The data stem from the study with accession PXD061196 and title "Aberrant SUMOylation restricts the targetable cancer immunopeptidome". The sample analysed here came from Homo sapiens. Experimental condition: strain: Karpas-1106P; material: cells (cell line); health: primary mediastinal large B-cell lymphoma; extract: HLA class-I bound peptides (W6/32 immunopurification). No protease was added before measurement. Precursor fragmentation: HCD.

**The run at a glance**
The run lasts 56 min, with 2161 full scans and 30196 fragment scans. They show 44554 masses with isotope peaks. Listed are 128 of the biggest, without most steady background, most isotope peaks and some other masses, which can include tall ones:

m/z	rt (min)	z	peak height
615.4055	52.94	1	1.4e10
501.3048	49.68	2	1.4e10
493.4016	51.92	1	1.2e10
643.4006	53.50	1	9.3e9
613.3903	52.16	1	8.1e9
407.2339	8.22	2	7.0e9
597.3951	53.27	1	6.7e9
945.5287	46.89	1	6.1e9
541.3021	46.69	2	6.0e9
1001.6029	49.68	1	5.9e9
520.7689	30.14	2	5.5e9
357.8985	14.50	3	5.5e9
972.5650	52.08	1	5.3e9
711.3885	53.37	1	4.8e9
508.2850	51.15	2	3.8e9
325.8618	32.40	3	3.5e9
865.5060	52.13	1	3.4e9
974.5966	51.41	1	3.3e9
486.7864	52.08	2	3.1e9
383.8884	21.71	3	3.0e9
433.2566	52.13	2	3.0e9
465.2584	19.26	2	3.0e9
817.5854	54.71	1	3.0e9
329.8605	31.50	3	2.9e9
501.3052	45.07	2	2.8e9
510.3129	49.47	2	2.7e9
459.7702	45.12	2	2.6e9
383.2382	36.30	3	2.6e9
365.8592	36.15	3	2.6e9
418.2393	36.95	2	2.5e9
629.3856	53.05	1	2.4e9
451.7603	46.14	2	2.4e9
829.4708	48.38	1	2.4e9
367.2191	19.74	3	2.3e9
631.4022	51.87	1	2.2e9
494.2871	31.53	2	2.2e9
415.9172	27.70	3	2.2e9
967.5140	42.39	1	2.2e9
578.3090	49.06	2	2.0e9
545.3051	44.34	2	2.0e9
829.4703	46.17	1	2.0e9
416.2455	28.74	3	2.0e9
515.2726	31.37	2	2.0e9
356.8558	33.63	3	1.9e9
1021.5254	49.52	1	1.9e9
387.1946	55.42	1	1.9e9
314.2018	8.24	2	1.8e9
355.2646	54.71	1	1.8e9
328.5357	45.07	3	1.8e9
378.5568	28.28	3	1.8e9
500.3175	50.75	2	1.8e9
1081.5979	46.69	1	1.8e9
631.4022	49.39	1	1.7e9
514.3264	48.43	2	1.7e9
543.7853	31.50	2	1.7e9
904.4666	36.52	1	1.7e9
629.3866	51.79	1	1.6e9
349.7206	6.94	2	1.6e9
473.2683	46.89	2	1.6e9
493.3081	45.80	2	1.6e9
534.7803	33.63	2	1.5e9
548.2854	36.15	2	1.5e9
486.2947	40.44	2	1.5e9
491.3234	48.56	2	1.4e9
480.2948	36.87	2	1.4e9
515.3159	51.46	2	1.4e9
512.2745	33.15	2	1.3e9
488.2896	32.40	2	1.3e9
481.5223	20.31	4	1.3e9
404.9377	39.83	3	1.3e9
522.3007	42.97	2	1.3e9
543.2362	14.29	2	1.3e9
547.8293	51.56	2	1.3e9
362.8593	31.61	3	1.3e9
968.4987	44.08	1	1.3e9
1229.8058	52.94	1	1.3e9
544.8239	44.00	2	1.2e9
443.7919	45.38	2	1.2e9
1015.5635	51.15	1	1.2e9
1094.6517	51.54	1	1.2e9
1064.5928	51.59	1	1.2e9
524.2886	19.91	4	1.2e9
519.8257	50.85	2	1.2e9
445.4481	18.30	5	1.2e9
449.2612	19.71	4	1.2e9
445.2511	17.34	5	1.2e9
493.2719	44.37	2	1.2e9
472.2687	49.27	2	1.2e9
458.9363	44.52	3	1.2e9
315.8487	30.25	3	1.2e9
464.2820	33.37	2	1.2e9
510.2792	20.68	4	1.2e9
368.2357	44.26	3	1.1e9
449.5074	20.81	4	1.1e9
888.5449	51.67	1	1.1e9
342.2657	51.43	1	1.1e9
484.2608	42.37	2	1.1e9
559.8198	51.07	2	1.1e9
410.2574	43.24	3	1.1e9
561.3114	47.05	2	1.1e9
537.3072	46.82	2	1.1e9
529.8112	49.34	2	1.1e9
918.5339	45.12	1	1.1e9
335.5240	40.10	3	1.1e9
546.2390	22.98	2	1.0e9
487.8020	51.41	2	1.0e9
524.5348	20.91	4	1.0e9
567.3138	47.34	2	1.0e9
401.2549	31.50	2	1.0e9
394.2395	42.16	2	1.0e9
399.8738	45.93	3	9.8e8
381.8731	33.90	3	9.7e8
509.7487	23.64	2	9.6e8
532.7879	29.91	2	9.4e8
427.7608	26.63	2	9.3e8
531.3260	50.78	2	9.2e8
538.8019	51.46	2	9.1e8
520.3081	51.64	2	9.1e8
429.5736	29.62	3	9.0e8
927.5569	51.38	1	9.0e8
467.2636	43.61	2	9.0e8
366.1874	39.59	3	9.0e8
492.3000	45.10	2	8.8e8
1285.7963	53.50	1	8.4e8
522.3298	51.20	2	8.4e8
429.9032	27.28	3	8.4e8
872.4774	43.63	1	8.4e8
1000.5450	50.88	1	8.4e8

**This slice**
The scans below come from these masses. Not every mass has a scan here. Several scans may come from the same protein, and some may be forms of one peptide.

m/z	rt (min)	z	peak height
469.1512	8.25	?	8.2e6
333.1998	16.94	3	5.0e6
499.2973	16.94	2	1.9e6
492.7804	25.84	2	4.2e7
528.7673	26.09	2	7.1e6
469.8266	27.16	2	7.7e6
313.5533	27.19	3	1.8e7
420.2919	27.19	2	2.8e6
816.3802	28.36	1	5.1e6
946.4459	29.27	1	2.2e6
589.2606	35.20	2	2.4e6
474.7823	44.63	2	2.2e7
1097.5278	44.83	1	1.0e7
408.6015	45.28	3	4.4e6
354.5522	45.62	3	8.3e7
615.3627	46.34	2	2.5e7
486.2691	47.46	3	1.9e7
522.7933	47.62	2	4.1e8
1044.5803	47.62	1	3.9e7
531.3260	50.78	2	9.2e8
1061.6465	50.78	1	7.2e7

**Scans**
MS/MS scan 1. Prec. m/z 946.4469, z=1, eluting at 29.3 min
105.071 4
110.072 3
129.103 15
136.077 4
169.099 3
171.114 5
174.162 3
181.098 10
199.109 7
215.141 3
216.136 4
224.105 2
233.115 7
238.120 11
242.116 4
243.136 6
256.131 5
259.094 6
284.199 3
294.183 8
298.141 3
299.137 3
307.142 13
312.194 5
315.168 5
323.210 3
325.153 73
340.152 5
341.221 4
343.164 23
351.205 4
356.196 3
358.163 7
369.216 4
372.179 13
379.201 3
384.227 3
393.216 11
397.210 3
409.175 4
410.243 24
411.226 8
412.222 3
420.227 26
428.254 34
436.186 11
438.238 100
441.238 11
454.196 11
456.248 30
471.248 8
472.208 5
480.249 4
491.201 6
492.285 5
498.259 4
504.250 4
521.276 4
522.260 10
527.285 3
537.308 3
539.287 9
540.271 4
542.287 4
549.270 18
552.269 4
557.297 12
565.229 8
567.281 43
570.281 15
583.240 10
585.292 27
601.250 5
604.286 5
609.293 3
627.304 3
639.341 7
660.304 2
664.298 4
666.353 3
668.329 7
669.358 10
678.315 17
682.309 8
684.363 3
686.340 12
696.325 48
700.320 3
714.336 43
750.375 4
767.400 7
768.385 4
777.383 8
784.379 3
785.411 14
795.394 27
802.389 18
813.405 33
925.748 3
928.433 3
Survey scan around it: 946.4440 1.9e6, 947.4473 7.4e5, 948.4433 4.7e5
Candidate sequences: {"SGPTIEEVD": 0.99}
What each peak is: PT-CO internal at 171.11 | PT-H2O internal at 181.10 | PT internal at 199.11 | TI internal at 215.14 | y2 at 233.12 | GPT-H2O internal at 238.12 | b3 at 242.12 | IE internal at 243.14 | GPT internal at 256.13 | EE internal at 259.09 | PTI-H2O internal at 294.18 | PTI internal at 312.19 | a4 at 315.17 | b4-H2O at 325.15 | EEV-H2O internal at 340.15 | b4 at 343.16 | EEV internal at 358.16 | GPTI internal at 369.22 | IEE internal at 372.18 | a5 at 428.25 | b5-H2O at 438.24 | PTIE internal at 441.24 | b5 at 456.25 | IEEV internal at 471.25 | y4 at 491.20 | a6 at 557.30 | b6-H2O at 567.28 | PTIEE internal at 570.28 | b6 at 585.29 | y5 at 604.29 | a7 at 686.34 | b7-H2O at 696.33 | b7 at 714.34 | y7-H2O at 784.38 | a8 at 785.41 | b8-H2O at 795.39 | y7 at 802.39 | b8 at 813.41 | p-H2O at 928.43

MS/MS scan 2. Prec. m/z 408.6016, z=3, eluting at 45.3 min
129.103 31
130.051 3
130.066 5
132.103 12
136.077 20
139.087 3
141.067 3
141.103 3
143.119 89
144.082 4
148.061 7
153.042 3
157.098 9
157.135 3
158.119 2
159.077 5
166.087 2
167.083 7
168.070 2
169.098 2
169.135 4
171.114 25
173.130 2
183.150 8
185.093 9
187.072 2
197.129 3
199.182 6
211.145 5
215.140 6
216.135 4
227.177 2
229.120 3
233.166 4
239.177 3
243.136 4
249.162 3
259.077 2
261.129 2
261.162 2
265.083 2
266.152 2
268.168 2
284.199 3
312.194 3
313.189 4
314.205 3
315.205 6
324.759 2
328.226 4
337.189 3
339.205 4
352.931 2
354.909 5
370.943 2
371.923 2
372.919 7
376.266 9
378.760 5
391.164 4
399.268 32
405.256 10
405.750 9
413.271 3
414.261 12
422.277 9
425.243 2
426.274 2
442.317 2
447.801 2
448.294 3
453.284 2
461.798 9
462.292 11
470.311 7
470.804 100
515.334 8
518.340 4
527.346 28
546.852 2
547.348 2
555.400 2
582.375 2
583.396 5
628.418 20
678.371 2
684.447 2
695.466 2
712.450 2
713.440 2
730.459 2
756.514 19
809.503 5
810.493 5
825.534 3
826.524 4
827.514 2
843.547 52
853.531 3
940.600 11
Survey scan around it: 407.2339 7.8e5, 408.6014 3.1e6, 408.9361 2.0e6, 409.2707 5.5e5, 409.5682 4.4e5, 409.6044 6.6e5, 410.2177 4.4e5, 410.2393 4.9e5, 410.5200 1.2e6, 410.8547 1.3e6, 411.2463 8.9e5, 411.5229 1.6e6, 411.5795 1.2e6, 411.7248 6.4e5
Candidate sequences: {"GLLPSKIRINL": 0.99}
What each peak is: y1 at 132.10 | a2 at 143.12 | PS-CO internal at 157.10 | PS-H2O internal at 167.08 | b2 at 171.11 | LP-CO internal at 183.15 | PS internal at 185.09 | LL-CO internal at 199.18 | LP internal at 211.15 | SK internal at 216.14 | LL internal at 227.18 | y2-NH3 at 229.12 | b3 at 284.20 | PSK internal at 313.19 | y8^3+ at 314.21 | y6^2+ at 378.76 | y7-H2O^2+ at 413.27 | y7^2+ at 422.28 | LPSK internal at 426.27 | y8-H2O^2+ at 461.80 | y8-NH3^2+ at 462.29 | y8^2+ at 470.80 | y4 at 515.33 | y9-H2O^2+ at 518.34 | y9^2+ at 527.35 | b10^2+ at 546.85 | PSKIR internal at 582.38 | y5 at 628.42 | y6 at 756.51 | y7-H2O at 825.53 | y7-NH3 at 826.52 | y7 at 843.55 | y8 at 940.60

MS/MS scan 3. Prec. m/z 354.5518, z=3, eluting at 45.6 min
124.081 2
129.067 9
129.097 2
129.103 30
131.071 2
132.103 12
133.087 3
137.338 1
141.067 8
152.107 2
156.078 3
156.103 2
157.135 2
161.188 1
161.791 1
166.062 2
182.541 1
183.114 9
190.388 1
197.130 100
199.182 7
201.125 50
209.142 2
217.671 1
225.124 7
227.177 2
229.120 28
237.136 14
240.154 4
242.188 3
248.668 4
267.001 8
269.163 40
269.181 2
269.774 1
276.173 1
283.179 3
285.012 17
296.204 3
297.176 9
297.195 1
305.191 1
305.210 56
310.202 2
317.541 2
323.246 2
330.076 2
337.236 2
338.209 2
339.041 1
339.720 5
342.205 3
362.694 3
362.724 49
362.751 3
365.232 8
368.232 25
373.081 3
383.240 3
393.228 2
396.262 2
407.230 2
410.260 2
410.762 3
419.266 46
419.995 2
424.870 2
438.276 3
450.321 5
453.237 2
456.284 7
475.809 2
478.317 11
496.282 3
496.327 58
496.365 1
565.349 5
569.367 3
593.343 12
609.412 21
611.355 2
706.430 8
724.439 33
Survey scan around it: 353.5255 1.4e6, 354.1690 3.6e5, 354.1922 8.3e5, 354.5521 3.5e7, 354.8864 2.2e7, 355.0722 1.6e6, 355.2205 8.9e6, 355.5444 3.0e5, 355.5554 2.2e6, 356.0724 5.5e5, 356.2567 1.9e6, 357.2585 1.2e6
Candidate sequences: {"(pyro)-QLLDIKVHL": 0.99}
What each peak is: y1 at 132.10 | a2 at 197.13 | LL-CO internal at 199.18 | LD-CO internal at 201.13 | VH-CO internal at 209.14 | b2 at 225.12 | LL internal at 227.18 | LD internal at 229.12 | VH internal at 237.14 | y4-NH3^2+ at 240.15 | IK internal at 242.19 | y4^2+ at 248.67 | y2 at 269.16 | y5^2+ at 305.21 | y8^3+ at 317.54 | b3 at 338.21 | LLD internal at 342.21 | y6^2+ at 362.72 | KVH internal at 365.23 | y3 at 368.23 | y7-H2O^2+ at 410.26 | y7^2+ at 419.27 | b4 at 453.24 | DIKV internal at 456.28 | y8^2+ at 475.81 | y4-H2O at 478.32 | y4 at 496.33 | y5 at 609.41 | y6-H2O at 706.43 | y6 at 724.44

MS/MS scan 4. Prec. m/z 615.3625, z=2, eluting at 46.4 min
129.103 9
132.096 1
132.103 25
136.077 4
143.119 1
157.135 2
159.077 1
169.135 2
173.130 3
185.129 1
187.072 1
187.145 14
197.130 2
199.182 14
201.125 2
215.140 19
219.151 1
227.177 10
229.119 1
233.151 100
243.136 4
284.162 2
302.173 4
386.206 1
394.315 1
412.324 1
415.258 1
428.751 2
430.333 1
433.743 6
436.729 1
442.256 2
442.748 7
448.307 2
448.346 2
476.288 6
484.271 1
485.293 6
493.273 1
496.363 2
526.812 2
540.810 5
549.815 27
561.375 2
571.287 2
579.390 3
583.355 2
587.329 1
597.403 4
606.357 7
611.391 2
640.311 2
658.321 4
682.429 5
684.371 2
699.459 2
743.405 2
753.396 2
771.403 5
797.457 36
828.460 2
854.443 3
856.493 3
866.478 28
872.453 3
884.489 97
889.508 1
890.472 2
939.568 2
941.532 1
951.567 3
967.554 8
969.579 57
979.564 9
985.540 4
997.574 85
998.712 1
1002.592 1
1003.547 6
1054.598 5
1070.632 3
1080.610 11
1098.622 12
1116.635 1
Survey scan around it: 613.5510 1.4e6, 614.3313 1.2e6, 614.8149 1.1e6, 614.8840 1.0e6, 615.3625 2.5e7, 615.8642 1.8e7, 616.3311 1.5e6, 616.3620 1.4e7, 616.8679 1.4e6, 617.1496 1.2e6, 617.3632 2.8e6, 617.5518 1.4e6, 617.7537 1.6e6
Candidate sequences: {"LLLRDADSITL": 0.99}
What each peak is: y1 at 132.10 | DA-CO internal at 159.08 | SI-CO internal at 173.13 | DA internal at 187.07 | a2 at 199.18 | SI internal at 201.13 | y2-H2O at 215.14 | b2 at 227.18 | y2 at 233.15 | SIT-H2O internal at 284.16 | SIT internal at 302.17 | y4-H2O at 415.26 | b8-H2O^2+ at 433.74 | y8-H2O^2+ at 436.73 | b8^2+ at 442.75 | y9-H2O^2+ at 493.27 | b4 at 496.36 | b10-H2O^2+ at 540.81 | b10^2+ at 549.82 | p-H2O^2+ at 606.36 | b5 at 611.39 | b6 at 682.43 | b7 at 797.46 | a8 at 856.49 | b8-H2O at 866.48 | y8-H2O at 872.45 | b8 at 884.49 | y8 at 890.47 | a9 at 969.58 | b9-H2O at 979.56 | y9-H2O at 985.54 | b9 at 997.57 | y9 at 1003.55 | a10 at 1070.63 | b10-H2O at 1080.61 | b10 at 1098.62 | y10 at 1116.64

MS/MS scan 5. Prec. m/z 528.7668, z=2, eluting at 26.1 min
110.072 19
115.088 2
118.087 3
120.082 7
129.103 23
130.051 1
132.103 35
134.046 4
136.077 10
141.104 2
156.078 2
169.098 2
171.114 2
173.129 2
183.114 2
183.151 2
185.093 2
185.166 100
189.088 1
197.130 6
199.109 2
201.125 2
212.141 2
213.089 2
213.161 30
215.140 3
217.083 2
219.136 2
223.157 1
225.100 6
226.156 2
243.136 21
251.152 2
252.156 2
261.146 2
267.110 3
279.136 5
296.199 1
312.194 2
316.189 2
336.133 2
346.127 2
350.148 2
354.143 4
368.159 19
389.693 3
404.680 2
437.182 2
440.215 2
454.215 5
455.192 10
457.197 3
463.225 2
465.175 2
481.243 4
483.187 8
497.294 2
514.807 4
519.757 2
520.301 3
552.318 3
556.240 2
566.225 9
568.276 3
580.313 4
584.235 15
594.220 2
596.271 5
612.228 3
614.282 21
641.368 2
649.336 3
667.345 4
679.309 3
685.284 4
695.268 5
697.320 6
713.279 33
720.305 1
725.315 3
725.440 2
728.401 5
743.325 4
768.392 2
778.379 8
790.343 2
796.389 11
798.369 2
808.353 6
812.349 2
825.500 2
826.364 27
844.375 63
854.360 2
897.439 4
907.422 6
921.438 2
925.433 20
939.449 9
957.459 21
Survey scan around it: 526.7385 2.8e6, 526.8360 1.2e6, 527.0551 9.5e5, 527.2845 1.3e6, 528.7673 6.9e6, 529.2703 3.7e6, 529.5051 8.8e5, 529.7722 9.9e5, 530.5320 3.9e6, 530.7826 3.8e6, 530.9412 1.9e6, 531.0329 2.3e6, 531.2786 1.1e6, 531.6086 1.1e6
Candidate sequences: {"VLTEHSEEL": 0.99}
What each peak is: Imm-H at 110.07 | y1 at 132.10 | a2 at 185.17 | SE-CO internal at 189.09 | LT-H2O internal at 197.13 | b2 at 213.16 | LT internal at 215.14 | SE internal at 217.08 | HS internal at 225.10 | y2-H2O at 243.14 | y2 at 261.15 | EH internal at 267.11 | b3-H2O at 296.20 | EHS-H2O internal at 336.13 | SEE internal at 346.13 | TEH-H2O internal at 350.15 | EHS internal at 354.14 | TEH internal at 368.16 | b7-H2O^2+ at 389.69 | b8-H2O^2+ at 454.22 | TEHS internal at 455.19 | b8^2+ at 463.23 | LTEH internal at 481.24 | EHSE internal at 483.19 | p-H2O^2+ at 519.76 | a5 at 552.32 | b5 at 580.31 | y5-H2O at 596.27 | y5 at 614.28 | b6-H2O at 649.34 | b6 at 667.35 | y6-H2O at 725.32 | y6 at 743.33 | a7 at 768.39 | b7-H2O at 778.38 | b7 at 796.39 | y7-H2O at 826.36 | y7 at 844.38 | a8 at 897.44 | b8-H2O at 907.42 | b8 at 925.43 | y8-H2O at 939.45 | y8 at 957.46

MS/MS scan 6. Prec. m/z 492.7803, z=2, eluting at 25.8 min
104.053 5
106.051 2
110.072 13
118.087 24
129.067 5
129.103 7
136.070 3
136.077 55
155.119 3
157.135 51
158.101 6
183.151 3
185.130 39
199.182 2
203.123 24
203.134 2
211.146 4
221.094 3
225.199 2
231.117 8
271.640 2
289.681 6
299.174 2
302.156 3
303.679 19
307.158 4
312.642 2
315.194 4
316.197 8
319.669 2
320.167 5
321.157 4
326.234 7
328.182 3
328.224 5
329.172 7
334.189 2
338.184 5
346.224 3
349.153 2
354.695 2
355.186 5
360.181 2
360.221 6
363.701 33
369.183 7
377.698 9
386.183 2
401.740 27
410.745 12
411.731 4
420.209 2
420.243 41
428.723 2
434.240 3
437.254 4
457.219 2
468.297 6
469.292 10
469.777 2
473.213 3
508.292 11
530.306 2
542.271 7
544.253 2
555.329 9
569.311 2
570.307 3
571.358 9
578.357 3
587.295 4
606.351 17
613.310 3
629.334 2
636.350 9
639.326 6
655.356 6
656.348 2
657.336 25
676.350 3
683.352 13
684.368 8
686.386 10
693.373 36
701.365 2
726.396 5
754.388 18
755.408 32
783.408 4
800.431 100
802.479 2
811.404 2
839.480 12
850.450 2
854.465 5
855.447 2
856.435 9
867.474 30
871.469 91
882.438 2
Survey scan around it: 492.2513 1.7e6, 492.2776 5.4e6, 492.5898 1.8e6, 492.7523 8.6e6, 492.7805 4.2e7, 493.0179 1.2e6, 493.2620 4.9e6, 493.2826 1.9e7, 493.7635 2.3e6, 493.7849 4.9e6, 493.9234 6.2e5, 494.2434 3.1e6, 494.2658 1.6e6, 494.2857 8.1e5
Candidate sequences: {"IANDRSPLV": 0.99}
What each peak is: y1 at 118.09 | a2 at 157.14 | PL-CO internal at 183.15 | b2 at 185.13 | PL internal at 211.15 | b3 at 299.17 | b6-H2O^2+ at 320.17 | y3 at 328.22 | b6^2+ at 329.17 | b7-NH3^2+ at 369.18 | b7^2+ at 377.70 | NDR internal at 386.18 | b8^2+ at 434.24 | ANDR internal at 457.22 | NDRS internal at 473.21 | b5 at 570.31 | y5 at 571.36 | b6-H2O at 639.33 | b6 at 657.34 | y6 at 686.39 | a7 at 726.40 | b7 at 754.39 | y7-NH3 at 783.41 | y7 at 800.43 | a8 at 839.48 | b8-NH3 at 850.45 | b8 at 867.47 | y8 at 871.47

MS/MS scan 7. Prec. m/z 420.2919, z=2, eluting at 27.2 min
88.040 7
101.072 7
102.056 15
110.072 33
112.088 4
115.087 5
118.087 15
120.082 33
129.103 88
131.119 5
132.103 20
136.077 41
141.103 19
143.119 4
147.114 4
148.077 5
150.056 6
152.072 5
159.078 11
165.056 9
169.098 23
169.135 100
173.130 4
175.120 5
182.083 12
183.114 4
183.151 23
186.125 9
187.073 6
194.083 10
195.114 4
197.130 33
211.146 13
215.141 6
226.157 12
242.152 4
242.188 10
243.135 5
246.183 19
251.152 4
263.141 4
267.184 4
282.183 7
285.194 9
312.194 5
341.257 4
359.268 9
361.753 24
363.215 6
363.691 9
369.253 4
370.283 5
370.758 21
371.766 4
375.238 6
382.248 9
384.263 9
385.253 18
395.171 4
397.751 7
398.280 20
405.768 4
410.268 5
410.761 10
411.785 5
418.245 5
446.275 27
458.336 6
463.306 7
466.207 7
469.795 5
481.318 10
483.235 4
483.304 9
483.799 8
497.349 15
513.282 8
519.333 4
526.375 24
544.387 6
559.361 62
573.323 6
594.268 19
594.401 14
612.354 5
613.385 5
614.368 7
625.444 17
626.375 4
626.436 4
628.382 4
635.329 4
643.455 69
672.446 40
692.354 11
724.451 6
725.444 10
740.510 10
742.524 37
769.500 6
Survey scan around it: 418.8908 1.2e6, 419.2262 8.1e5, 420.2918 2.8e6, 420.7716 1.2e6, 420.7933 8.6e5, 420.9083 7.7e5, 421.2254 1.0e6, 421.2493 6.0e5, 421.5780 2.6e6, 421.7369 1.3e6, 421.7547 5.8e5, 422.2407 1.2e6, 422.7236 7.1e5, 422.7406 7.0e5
Candidate sequences: {"PVGKVLKV": 0.99}
What each peak is: y1 at 118.09 | a2 at 169.14 | b4-NH3^2+ at 183.11 | b2 at 197.13 | a3 at 226.16 | y2 at 246.18 | VGK internal at 285.19 | y3-H2O at 341.26 | y3 at 359.27 | b7^2+ at 361.75 | y7^2+ at 371.77 | b4 at 382.25 | VGKV internal at 384.26 | GKVL internal at 398.28 | y4 at 458.34 | b5-H2O at 463.31 | b5 at 481.32 | b6 at 594.40 | y6 at 643.46 | y7 at 742.52

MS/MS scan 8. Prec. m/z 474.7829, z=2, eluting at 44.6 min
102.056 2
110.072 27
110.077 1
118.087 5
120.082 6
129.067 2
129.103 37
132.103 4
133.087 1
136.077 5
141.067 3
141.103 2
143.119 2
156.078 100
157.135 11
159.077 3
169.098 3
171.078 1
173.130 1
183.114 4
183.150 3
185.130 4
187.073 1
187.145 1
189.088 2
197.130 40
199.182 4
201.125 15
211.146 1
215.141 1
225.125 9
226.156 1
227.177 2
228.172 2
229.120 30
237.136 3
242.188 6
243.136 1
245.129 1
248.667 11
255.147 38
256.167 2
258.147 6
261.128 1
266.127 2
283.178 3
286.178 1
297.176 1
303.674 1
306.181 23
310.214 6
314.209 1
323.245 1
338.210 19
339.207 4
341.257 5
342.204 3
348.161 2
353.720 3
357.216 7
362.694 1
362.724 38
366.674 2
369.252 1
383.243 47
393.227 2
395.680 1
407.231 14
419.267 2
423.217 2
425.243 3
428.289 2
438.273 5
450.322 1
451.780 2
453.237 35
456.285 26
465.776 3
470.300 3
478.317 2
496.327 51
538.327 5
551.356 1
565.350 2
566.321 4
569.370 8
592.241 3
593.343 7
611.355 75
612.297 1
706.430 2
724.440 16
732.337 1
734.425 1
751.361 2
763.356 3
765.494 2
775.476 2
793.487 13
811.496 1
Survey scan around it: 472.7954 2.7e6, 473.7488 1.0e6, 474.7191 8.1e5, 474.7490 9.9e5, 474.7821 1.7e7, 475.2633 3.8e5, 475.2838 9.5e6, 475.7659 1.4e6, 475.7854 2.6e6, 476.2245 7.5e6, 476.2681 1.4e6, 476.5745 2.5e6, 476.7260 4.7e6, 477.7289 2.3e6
Against scan 3, the neutral mass is about 113.08 Da lighter. Recurring here: scan 3's b2, b3 and b4. Moved by the same mass, divided by the ion's charge: that scan's y2 to 156.08 (y1 here), y3 to 255.15 (y2 here), y4 to 383.24 (y3 here), y5 to 496.33 (y4 here), y5^2+ to 248.67 (y4^2+ here).
Candidate sequences: {"(pyro)-QLLDIKVH": 0.99}
What each peak is: Imm-H at 110.07 | y1 at 156.08 | a2 at 197.13 | LL-CO internal at 199.18 | LD-CO internal at 201.13 | b2 at 225.13 | LL internal at 227.18 | KV internal at 228.17 | LD internal at 229.12 | y2-H2O at 237.14 | IK internal at 242.19 | y4^2+ at 248.67 | y2 at 255.15 | y5-H2O^2+ at 297.18 | y5^2+ at 306.18 | a3 at 310.21 | b3 at 338.21 | IKV internal at 341.26 | LLD internal at 342.20 | y6-H2O^2+ at 353.72 | DIK internal at 357.22 | y6^2+ at 362.72 | y3 at 383.24 | y7^2+ at 419.27 | a4 at 425.24 | b4 at 453.24 | DIKV internal at 456.29 | p-H2O^2+ at 465.78 | LDIK internal at 470.30 | y4-H2O at 478.32 | y4 at 496.33 | a5 at 538.33 | b5 at 566.32 | y5-H2O at 593.34 | y5 at 611.36 | y6-H2O at 706.43 | y6 at 724.44 | a7 at 765.49 | b7-H2O at 775.48 | b7 at 793.49

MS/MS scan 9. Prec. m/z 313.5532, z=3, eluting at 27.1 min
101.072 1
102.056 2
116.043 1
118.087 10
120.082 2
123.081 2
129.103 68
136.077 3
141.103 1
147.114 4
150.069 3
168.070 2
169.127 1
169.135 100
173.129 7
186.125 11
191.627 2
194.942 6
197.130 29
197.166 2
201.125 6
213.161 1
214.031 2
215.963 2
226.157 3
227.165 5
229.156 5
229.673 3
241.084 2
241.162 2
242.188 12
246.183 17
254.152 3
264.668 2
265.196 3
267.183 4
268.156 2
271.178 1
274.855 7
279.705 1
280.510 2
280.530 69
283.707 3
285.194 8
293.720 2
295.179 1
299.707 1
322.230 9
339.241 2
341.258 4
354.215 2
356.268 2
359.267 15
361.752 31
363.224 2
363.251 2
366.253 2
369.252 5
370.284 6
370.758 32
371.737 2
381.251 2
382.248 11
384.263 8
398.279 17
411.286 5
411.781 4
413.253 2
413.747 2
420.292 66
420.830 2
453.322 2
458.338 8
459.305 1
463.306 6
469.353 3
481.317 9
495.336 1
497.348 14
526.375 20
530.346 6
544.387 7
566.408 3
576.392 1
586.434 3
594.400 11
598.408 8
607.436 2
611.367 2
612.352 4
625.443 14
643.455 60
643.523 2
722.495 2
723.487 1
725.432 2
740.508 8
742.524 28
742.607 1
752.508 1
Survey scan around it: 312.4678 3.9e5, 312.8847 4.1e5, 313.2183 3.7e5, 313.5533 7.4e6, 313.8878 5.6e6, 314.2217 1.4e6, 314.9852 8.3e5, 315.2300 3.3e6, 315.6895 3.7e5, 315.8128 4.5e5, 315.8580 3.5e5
Relative to scan 7, the neutral mass is about 99.07 Da heavier. Shared peaks include scan 7's y1, y2, y3, y4, y6 and y7. Shifted by that mass, divided by the ion's charge: scan 7's b4 to 481.32 (b5 here), b7^2+ to 411.29 (b8^2+ here).
Candidate sequences: {"VPVGKVLKV": 0.99}
What each peak is: y1 at 118.09 | a2 at 169.14 | GK internal at 186.13 | b2 at 197.13 | VL internal at 213.16 | y2-NH3 at 229.16 | y4^2+ at 229.67 | b5^2+ at 241.16 | LK internal at 242.19 | y2 at 246.18 | PVG internal at 254.15 | y8^3+ at 280.53 | VGK internal at 285.19 | y5^2+ at 293.72 | y6^2+ at 322.23 | y3-H2O at 341.26 | y3 at 359.27 | y7-NH3^2+ at 363.25 | PVGK internal at 382.25 | VGKV internal at 384.26 | GKVL internal at 398.28 | b8^2+ at 411.29 | y8-NH3^2+ at 411.78 | y8^2+ at 420.29 | a5 at 453.32 | y4 at 458.34 | b5-H2O at 463.31 | KVLK internal at 469.35 | b5 at 481.32 | y5 at 586.43 | PVGKVL internal at 594.40 | y6 at 643.46 | y7 at 742.52

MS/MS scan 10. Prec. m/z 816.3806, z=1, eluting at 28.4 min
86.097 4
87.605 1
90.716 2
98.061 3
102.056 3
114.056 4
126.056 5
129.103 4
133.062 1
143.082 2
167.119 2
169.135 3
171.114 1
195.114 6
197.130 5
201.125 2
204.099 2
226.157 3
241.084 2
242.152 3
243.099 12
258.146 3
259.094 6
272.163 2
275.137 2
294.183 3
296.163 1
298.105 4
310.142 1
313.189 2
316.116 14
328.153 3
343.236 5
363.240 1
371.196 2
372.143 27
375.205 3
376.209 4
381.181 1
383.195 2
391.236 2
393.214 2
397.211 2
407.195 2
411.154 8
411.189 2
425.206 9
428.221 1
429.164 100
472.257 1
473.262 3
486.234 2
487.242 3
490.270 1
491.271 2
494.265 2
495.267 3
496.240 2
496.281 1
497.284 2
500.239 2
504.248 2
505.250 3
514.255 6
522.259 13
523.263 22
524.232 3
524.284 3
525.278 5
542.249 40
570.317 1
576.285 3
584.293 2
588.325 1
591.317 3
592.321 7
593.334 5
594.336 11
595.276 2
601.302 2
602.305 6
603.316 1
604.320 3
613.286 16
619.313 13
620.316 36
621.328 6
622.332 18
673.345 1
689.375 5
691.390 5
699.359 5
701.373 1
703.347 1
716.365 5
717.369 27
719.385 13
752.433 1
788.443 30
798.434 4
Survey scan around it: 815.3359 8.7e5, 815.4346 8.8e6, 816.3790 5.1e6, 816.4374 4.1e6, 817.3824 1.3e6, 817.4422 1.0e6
Candidate sequences: {"(ac)-AEEGIAAGG": 0.95}
What each peak is: Imm-L/I at 86.10 | Imm-E at 102.06 | b1 at 114.06 | y2 at 133.06 | y3 at 204.10 | GIA internal at 242.15 | b2 at 243.10 | y4 at 275.14 | EEG-H2O internal at 298.11 | GIAA internal at 313.19 | EEG internal at 316.12 | EGIA internal at 371.20 | b3 at 372.14 | b4-H2O at 411.15 | b4 at 429.16 | a5 at 514.26 | b5 at 542.25 | b6-H2O at 595.28 | b6 at 613.29

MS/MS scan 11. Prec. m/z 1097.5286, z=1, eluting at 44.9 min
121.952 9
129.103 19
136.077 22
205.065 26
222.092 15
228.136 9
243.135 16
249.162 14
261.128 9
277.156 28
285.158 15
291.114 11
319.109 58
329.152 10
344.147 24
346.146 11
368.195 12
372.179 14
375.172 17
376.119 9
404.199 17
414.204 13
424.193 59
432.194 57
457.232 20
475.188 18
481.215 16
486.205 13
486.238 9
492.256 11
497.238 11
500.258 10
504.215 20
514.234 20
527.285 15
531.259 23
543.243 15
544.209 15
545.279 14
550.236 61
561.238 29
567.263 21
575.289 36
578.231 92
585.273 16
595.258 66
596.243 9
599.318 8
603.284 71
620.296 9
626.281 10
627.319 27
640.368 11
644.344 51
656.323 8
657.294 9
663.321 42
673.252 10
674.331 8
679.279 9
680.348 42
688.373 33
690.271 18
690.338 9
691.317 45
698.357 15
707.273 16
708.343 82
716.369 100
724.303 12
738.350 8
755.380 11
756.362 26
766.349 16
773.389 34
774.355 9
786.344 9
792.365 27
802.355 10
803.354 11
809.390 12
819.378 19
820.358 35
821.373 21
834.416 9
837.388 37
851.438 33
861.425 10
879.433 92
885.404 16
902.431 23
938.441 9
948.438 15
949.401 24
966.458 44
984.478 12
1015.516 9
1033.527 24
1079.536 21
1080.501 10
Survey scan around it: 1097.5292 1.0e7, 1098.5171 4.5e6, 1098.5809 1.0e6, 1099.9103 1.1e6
Candidate sequences: {"YLM(ox)GNLEEI": 0.99}
What each peak is: Imm-Y at 136.08 | y2-H2O at 243.14 | a2 at 249.16 | b2 at 277.16 | GNL internal at 285.16 | M(ox)GN internal at 319.11 | y3-H2O at 372.18 | GNLE internal at 414.20 | b3 at 424.19 | LM(ox)GN internal at 432.19 | b4 at 481.22 | b5-CH4SO at 531.26 | a5 at 567.26 | b5-NH3 at 578.23 | b5 at 595.26 | b6-CH4SO at 644.34 | y6-H2O at 656.32 | a6 at 680.35 | b6-H2O at 690.34 | b6-NH3 at 691.32 | b6 at 708.34 | b7-CH4SO at 773.39 | a7 at 809.39 | b7-H2O at 819.38 | b7-NH3 at 820.36 | y7 at 821.37 | b7 at 837.39 | b8-CH4SO at 902.43 | b8-NH3 at 949.40 | p-CH4SO at 1033.53 | p-NH3 at 1080.50

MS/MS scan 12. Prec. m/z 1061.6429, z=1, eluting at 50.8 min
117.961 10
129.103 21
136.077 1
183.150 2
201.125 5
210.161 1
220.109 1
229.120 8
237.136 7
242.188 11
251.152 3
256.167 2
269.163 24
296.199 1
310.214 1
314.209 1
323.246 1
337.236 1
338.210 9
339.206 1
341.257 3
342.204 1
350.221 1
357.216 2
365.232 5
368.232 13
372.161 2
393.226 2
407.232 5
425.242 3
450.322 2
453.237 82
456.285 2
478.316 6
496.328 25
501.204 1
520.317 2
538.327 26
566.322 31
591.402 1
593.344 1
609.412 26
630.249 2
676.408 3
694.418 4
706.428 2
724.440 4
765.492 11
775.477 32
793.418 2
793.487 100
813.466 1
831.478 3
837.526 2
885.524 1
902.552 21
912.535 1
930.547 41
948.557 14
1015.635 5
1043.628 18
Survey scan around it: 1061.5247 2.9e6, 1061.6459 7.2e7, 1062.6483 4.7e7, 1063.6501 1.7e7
Same neutral mass as scan 3, at another charge, but 5 min later. Recurring here: that scan's b3, b4, y2, y3, y4, y5 and y6.
Candidate sequences: {"(pyro)-QLLDIKVHL": 0.99}
What each peak is: LD-CO internal at 201.13 | LD internal at 229.12 | VH internal at 237.14 | IK internal at 242.19 | y2-H2O at 251.15 | y2 at 269.16 | a3 at 310.21 | b3 at 338.21 | IKV internal at 341.26 | LLD internal at 342.20 | y3-H2O at 350.22 | DIK internal at 357.22 | KVH internal at 365.23 | y3 at 368.23 | a4 at 425.24 | b4 at 453.24 | DIKV internal at 456.29 | y4-H2O at 478.32 | y4 at 496.33 | a5 at 538.33 | b5 at 566.32 | y5 at 609.41 | b6-H2O at 676.41 | b6 at 694.42 | y6-H2O at 706.43 | y6 at 724.44 | a7 at 765.49 | b7-H2O at 775.48 | b7 at 793.49 | y7 at 837.53 | a8 at 902.55 | b8-H2O at 912.54 | b8 at 930.55 | p-H2O at 1043.63

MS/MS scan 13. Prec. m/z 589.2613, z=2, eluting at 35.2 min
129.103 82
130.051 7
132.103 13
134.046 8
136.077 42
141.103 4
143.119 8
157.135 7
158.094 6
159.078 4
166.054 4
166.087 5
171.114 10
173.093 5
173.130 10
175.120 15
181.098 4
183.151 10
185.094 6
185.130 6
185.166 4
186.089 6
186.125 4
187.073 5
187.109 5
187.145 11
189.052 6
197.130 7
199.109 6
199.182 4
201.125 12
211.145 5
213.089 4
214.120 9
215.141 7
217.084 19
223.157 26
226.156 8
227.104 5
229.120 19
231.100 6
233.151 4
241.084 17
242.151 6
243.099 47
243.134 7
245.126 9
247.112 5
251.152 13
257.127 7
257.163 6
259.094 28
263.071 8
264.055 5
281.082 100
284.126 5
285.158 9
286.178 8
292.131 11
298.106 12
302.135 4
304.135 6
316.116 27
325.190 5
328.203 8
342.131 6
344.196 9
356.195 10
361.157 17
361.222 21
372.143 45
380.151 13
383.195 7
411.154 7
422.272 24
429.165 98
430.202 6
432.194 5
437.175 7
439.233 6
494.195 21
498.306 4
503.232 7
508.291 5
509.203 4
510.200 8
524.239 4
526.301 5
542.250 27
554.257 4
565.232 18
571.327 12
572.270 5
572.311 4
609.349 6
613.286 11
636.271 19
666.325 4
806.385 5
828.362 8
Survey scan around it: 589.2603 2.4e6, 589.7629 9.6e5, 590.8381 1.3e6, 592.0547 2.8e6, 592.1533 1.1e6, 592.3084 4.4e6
Against scan 10, this peptide measures about 361.13 Da heavier. Shared peaks include that scan's b2, b3, b4, b5 and b6. Shifted by that mass: scan 10's y2 to 494.20 (y5 here), y3 to 565.23 (y6 here), y4 to 636.27 (y7 here).
Candidate sequences: {"(ac)-AEEGIAAGGVM(ox)D": 0.99}
What each peak is: y1 at 134.05 | AGG internal at 186.09 | GGV internal at 214.12 | y2-CH4SO at 217.08 | GIA internal at 242.15 | b2 at 243.10 | AAGG internal at 257.13 | y2-H2O at 263.07 | y2 at 281.08 | AGGV internal at 285.16 | EEG-H2O internal at 298.11 | GVM(ox) internal at 304.14 | EEG internal at 316.12 | GGVM(ox) internal at 361.16 | b3 at 372.14 | y3 at 380.15 | b4-H2O at 411.15 | b4 at 429.17 | y4 at 437.18 | y5 at 494.20 | b5-H2O at 524.24 | b5 at 542.25 | y6 at 565.23 | y7-CH4SO at 572.27 | b6 at 613.29 | y7 at 636.27

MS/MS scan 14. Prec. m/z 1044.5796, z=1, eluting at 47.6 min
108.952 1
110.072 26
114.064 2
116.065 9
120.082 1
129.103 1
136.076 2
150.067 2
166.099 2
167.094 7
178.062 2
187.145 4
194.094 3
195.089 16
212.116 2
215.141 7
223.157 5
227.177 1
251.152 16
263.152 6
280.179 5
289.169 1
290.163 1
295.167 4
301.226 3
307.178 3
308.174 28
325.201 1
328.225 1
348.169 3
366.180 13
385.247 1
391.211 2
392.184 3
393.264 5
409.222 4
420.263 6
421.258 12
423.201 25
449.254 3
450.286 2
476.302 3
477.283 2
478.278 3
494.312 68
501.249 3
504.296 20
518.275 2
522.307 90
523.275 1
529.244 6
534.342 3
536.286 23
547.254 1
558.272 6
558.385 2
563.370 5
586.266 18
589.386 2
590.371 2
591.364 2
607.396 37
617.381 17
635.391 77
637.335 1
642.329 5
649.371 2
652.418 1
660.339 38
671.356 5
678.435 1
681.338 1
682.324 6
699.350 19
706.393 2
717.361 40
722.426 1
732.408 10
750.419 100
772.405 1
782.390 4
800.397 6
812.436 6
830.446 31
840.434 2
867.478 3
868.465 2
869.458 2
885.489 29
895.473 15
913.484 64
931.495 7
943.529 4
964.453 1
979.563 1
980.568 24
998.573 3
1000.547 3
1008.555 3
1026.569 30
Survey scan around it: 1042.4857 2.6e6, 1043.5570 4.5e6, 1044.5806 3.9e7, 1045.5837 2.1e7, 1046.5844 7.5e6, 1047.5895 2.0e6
Candidate sequences: {"TLLGHLDYI": 0.99}
What each peak is: Imm-H at 110.07 | Imm-Y at 136.08 | GH-CO internal at 167.09 | a2 at 187.15 | GH internal at 195.09 | b2 at 215.14 | HL-CO internal at 223.16 | LL internal at 227.18 | HL internal at 251.15 | y2 at 295.17 | LGH internal at 308.17 | b3 at 328.23 | HLD internal at 366.18 | b4 at 385.25 | y3-H2O at 392.18 | LLGH internal at 421.26 | GHLD internal at 423.20 | a5 at 494.31 | b5-H2O at 504.30 | b5 at 522.31 | y4 at 523.28 | HLDY internal at 529.24 | a6 at 607.40 | b6-H2O at 617.38 | b6 at 635.39 | y5-H2O at 642.33 | y5 at 660.34 | y6-H2O at 699.35 | y6 at 717.36 | a7 at 722.43 | b7-H2O at 732.41 | b7 at 750.42 | y7-H2O at 812.44 | y7 at 830.45 | a8 at 885.49 | b8-H2O at 895.47 | b8 at 913.48 | y8 at 943.53 | p-H2O at 1026.57

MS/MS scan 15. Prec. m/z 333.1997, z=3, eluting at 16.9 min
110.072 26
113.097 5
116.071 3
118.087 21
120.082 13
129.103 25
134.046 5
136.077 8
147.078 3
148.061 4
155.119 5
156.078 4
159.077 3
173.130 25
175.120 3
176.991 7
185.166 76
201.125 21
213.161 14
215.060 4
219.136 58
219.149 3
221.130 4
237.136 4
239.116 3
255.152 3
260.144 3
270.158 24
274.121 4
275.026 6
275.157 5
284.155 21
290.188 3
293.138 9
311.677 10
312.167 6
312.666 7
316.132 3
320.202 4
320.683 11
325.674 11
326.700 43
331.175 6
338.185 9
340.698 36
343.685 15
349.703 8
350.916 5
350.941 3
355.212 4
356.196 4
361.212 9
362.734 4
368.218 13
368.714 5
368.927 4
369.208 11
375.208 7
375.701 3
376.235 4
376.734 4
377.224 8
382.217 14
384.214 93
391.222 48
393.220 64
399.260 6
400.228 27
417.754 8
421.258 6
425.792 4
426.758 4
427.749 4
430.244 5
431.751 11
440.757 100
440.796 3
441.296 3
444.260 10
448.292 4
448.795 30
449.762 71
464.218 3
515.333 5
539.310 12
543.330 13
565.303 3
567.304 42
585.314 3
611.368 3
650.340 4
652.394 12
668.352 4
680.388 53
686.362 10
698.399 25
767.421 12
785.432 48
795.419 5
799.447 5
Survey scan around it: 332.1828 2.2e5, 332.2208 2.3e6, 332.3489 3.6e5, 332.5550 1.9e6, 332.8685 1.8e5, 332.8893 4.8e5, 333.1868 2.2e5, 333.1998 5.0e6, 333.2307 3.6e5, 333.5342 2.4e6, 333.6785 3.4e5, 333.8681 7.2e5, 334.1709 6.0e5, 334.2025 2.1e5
Candidate sequences: {"VLSSRVHTV": 0.99}
What each peak is: Imm-H at 110.07 | y1 at 118.09 | a2 at 185.17 | y2-H2O at 201.13 | b2 at 213.16 | y2 at 219.14 | VH internal at 237.14 | HT internal at 239.12 | SSR internal at 331.18 | y3-H2O at 338.19 | y6-H2O^2+ at 340.70 | y6^2+ at 349.70 | y3 at 356.20 | y7-H2O^2+ at 384.21 | y7^2+ at 393.22 | SSRV internal at 430.24 | b8-H2O^2+ at 431.75 | b8^2+ at 440.76 | LSSR internal at 444.26 | y8^2+ at 449.76 | a5 at 515.33 | b5 at 543.33 | y5 at 611.37 | y6-H2O at 680.39 | y6 at 698.40 | y7-H2O at 767.42 | y7 at 785.43

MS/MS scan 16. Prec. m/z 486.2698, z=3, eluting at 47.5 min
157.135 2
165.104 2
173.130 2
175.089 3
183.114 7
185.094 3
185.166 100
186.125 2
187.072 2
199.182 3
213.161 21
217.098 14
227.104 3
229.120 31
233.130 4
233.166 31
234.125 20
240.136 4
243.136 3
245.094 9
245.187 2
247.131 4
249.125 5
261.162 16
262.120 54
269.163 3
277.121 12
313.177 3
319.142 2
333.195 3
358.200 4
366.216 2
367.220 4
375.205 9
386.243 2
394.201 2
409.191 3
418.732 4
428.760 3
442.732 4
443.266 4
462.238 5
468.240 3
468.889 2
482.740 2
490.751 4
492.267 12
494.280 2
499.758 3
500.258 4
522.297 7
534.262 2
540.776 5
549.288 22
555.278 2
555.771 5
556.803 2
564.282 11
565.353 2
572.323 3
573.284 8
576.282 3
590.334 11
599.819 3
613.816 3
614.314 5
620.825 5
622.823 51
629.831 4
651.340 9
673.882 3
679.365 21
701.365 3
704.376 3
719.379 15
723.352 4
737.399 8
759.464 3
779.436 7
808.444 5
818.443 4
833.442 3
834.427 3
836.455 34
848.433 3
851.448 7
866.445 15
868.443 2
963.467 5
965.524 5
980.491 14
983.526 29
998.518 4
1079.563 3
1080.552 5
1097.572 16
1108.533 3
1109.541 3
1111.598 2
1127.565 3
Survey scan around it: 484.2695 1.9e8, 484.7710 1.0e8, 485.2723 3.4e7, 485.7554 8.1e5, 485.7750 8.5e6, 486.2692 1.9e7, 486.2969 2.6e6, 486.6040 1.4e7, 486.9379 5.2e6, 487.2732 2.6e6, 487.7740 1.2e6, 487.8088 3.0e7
Candidate sequences: {"VLFNFGKEKFEV": 0.99}
What each peak is: a2 at 185.17 | GK internal at 186.13 | b2 at 213.16 | y2-H2O at 229.12 | LF-CO internal at 233.17 | FN-CO internal at 234.13 | y2 at 247.13 | FE-CO internal at 249.13 | LF internal at 261.16 | FN internal at 262.12 | FE internal at 277.12 | NFG internal at 319.14 | FGK internal at 333.20 | LFN internal at 375.21 | KEK internal at 386.24 | y3 at 394.20 | FNF internal at 409.19 | y7^2+ at 418.73 | GKEK internal at 443.27 | FGKE internal at 462.24 | y8^2+ at 492.27 | y4 at 522.30 | EKFE internal at 534.26 | y9-NH3^2+ at 540.78 | y9^2+ at 549.29 | y10-H2O^2+ at 613.82 | y10-NH3^2+ at 614.31 | y10^2+ at 622.82 | y5 at 651.34 | y11^2+ at 679.37 | y6 at 779.44 | y7-H2O at 818.44 | y7 at 836.46 | y8-H2O at 965.52 | y8 at 983.53 | y9-H2O at 1079.56 | y9-NH3 at 1080.55 | y9 at 1097.57

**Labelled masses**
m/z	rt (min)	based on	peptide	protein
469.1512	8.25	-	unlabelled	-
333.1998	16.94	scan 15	VLSSRVHTV	KRT27 (or a close relative), a contaminant
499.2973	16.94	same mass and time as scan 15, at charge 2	VLSSRVHTV	KRT27 (or a close relative), a contaminant
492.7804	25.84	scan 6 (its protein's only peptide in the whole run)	IANDRSPLV	RNF103 (rests on one peptide)
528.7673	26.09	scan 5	VLTEHSEEL	ARHGEF7
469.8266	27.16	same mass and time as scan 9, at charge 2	VPVGKVLKV	UBR5
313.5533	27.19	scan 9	VPVGKVLKV	UBR5
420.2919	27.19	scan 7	PVGKVLKV	UBR5
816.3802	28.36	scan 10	(ac)-AEEGIAAGG	RPS12
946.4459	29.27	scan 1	SGPTIEEVD	HSPA8 (or a close relative)
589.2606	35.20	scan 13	(ac)-AEEGIAAGGVM(ox)D	RPS12
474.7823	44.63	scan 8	(pyro)-QLLDIKVH	KRT27 (or a close relative), a contaminant
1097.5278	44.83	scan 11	YLM(ox)GNLEEI	ARHGEF7
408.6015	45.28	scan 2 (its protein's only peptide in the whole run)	GLLPSKIRINL	E2F6 (rests on one peptide)
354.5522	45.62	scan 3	(pyro)-QLLDIKVHL	KRT27 (or a close relative), a contaminant
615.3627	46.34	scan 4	LLLRDADSITL	COPA
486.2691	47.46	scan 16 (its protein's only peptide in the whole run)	VLFNFGKEKFEV	DUT (rests on one peptide)
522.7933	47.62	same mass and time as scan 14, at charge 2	TLLGHLDYI	COPA
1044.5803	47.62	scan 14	TLLGHLDYI	COPA
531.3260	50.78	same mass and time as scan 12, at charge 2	(pyro)-QLLDIKVHL	KRT27 (or a close relative), a contaminant
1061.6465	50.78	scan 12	(pyro)-QLLDIKVHL	KRT27 (or a close relative), a contaminant

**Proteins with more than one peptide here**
- Scans 3, 8, 12 and 15: 3 peptides of Keratin, type I cytoskeletal 27 (KRT27, Q7Z3Y8), a common contaminant. These scans cover residues 373-381 and 434-442 of its 459 residues.
- Scans 4 and 14: 2 peptides of Coatomer subunit alpha (COPA, P53621). These scans cover residues 88-96 and 464-474 of its 1224 residues.
- Scans 5 and 11: 2 peptides of Rho guanine nucleotide exchange factor 7 (ARHGEF7, Q14155). These scans cover residues 314-322 and 374-382 of its 803 residues.
- Scans 7 and 9: 2 peptides of E3 ubiquitin-protein ligase UBR5 (UBR5, O95071). These scans cover residues 665-673 of its 2799 residues.
- Scans 10 and 13: 2 peptides of Small ribosomal subunit protein eS12 (RPS12, P25398). These scans cover residues 2-13 of its 132 residues.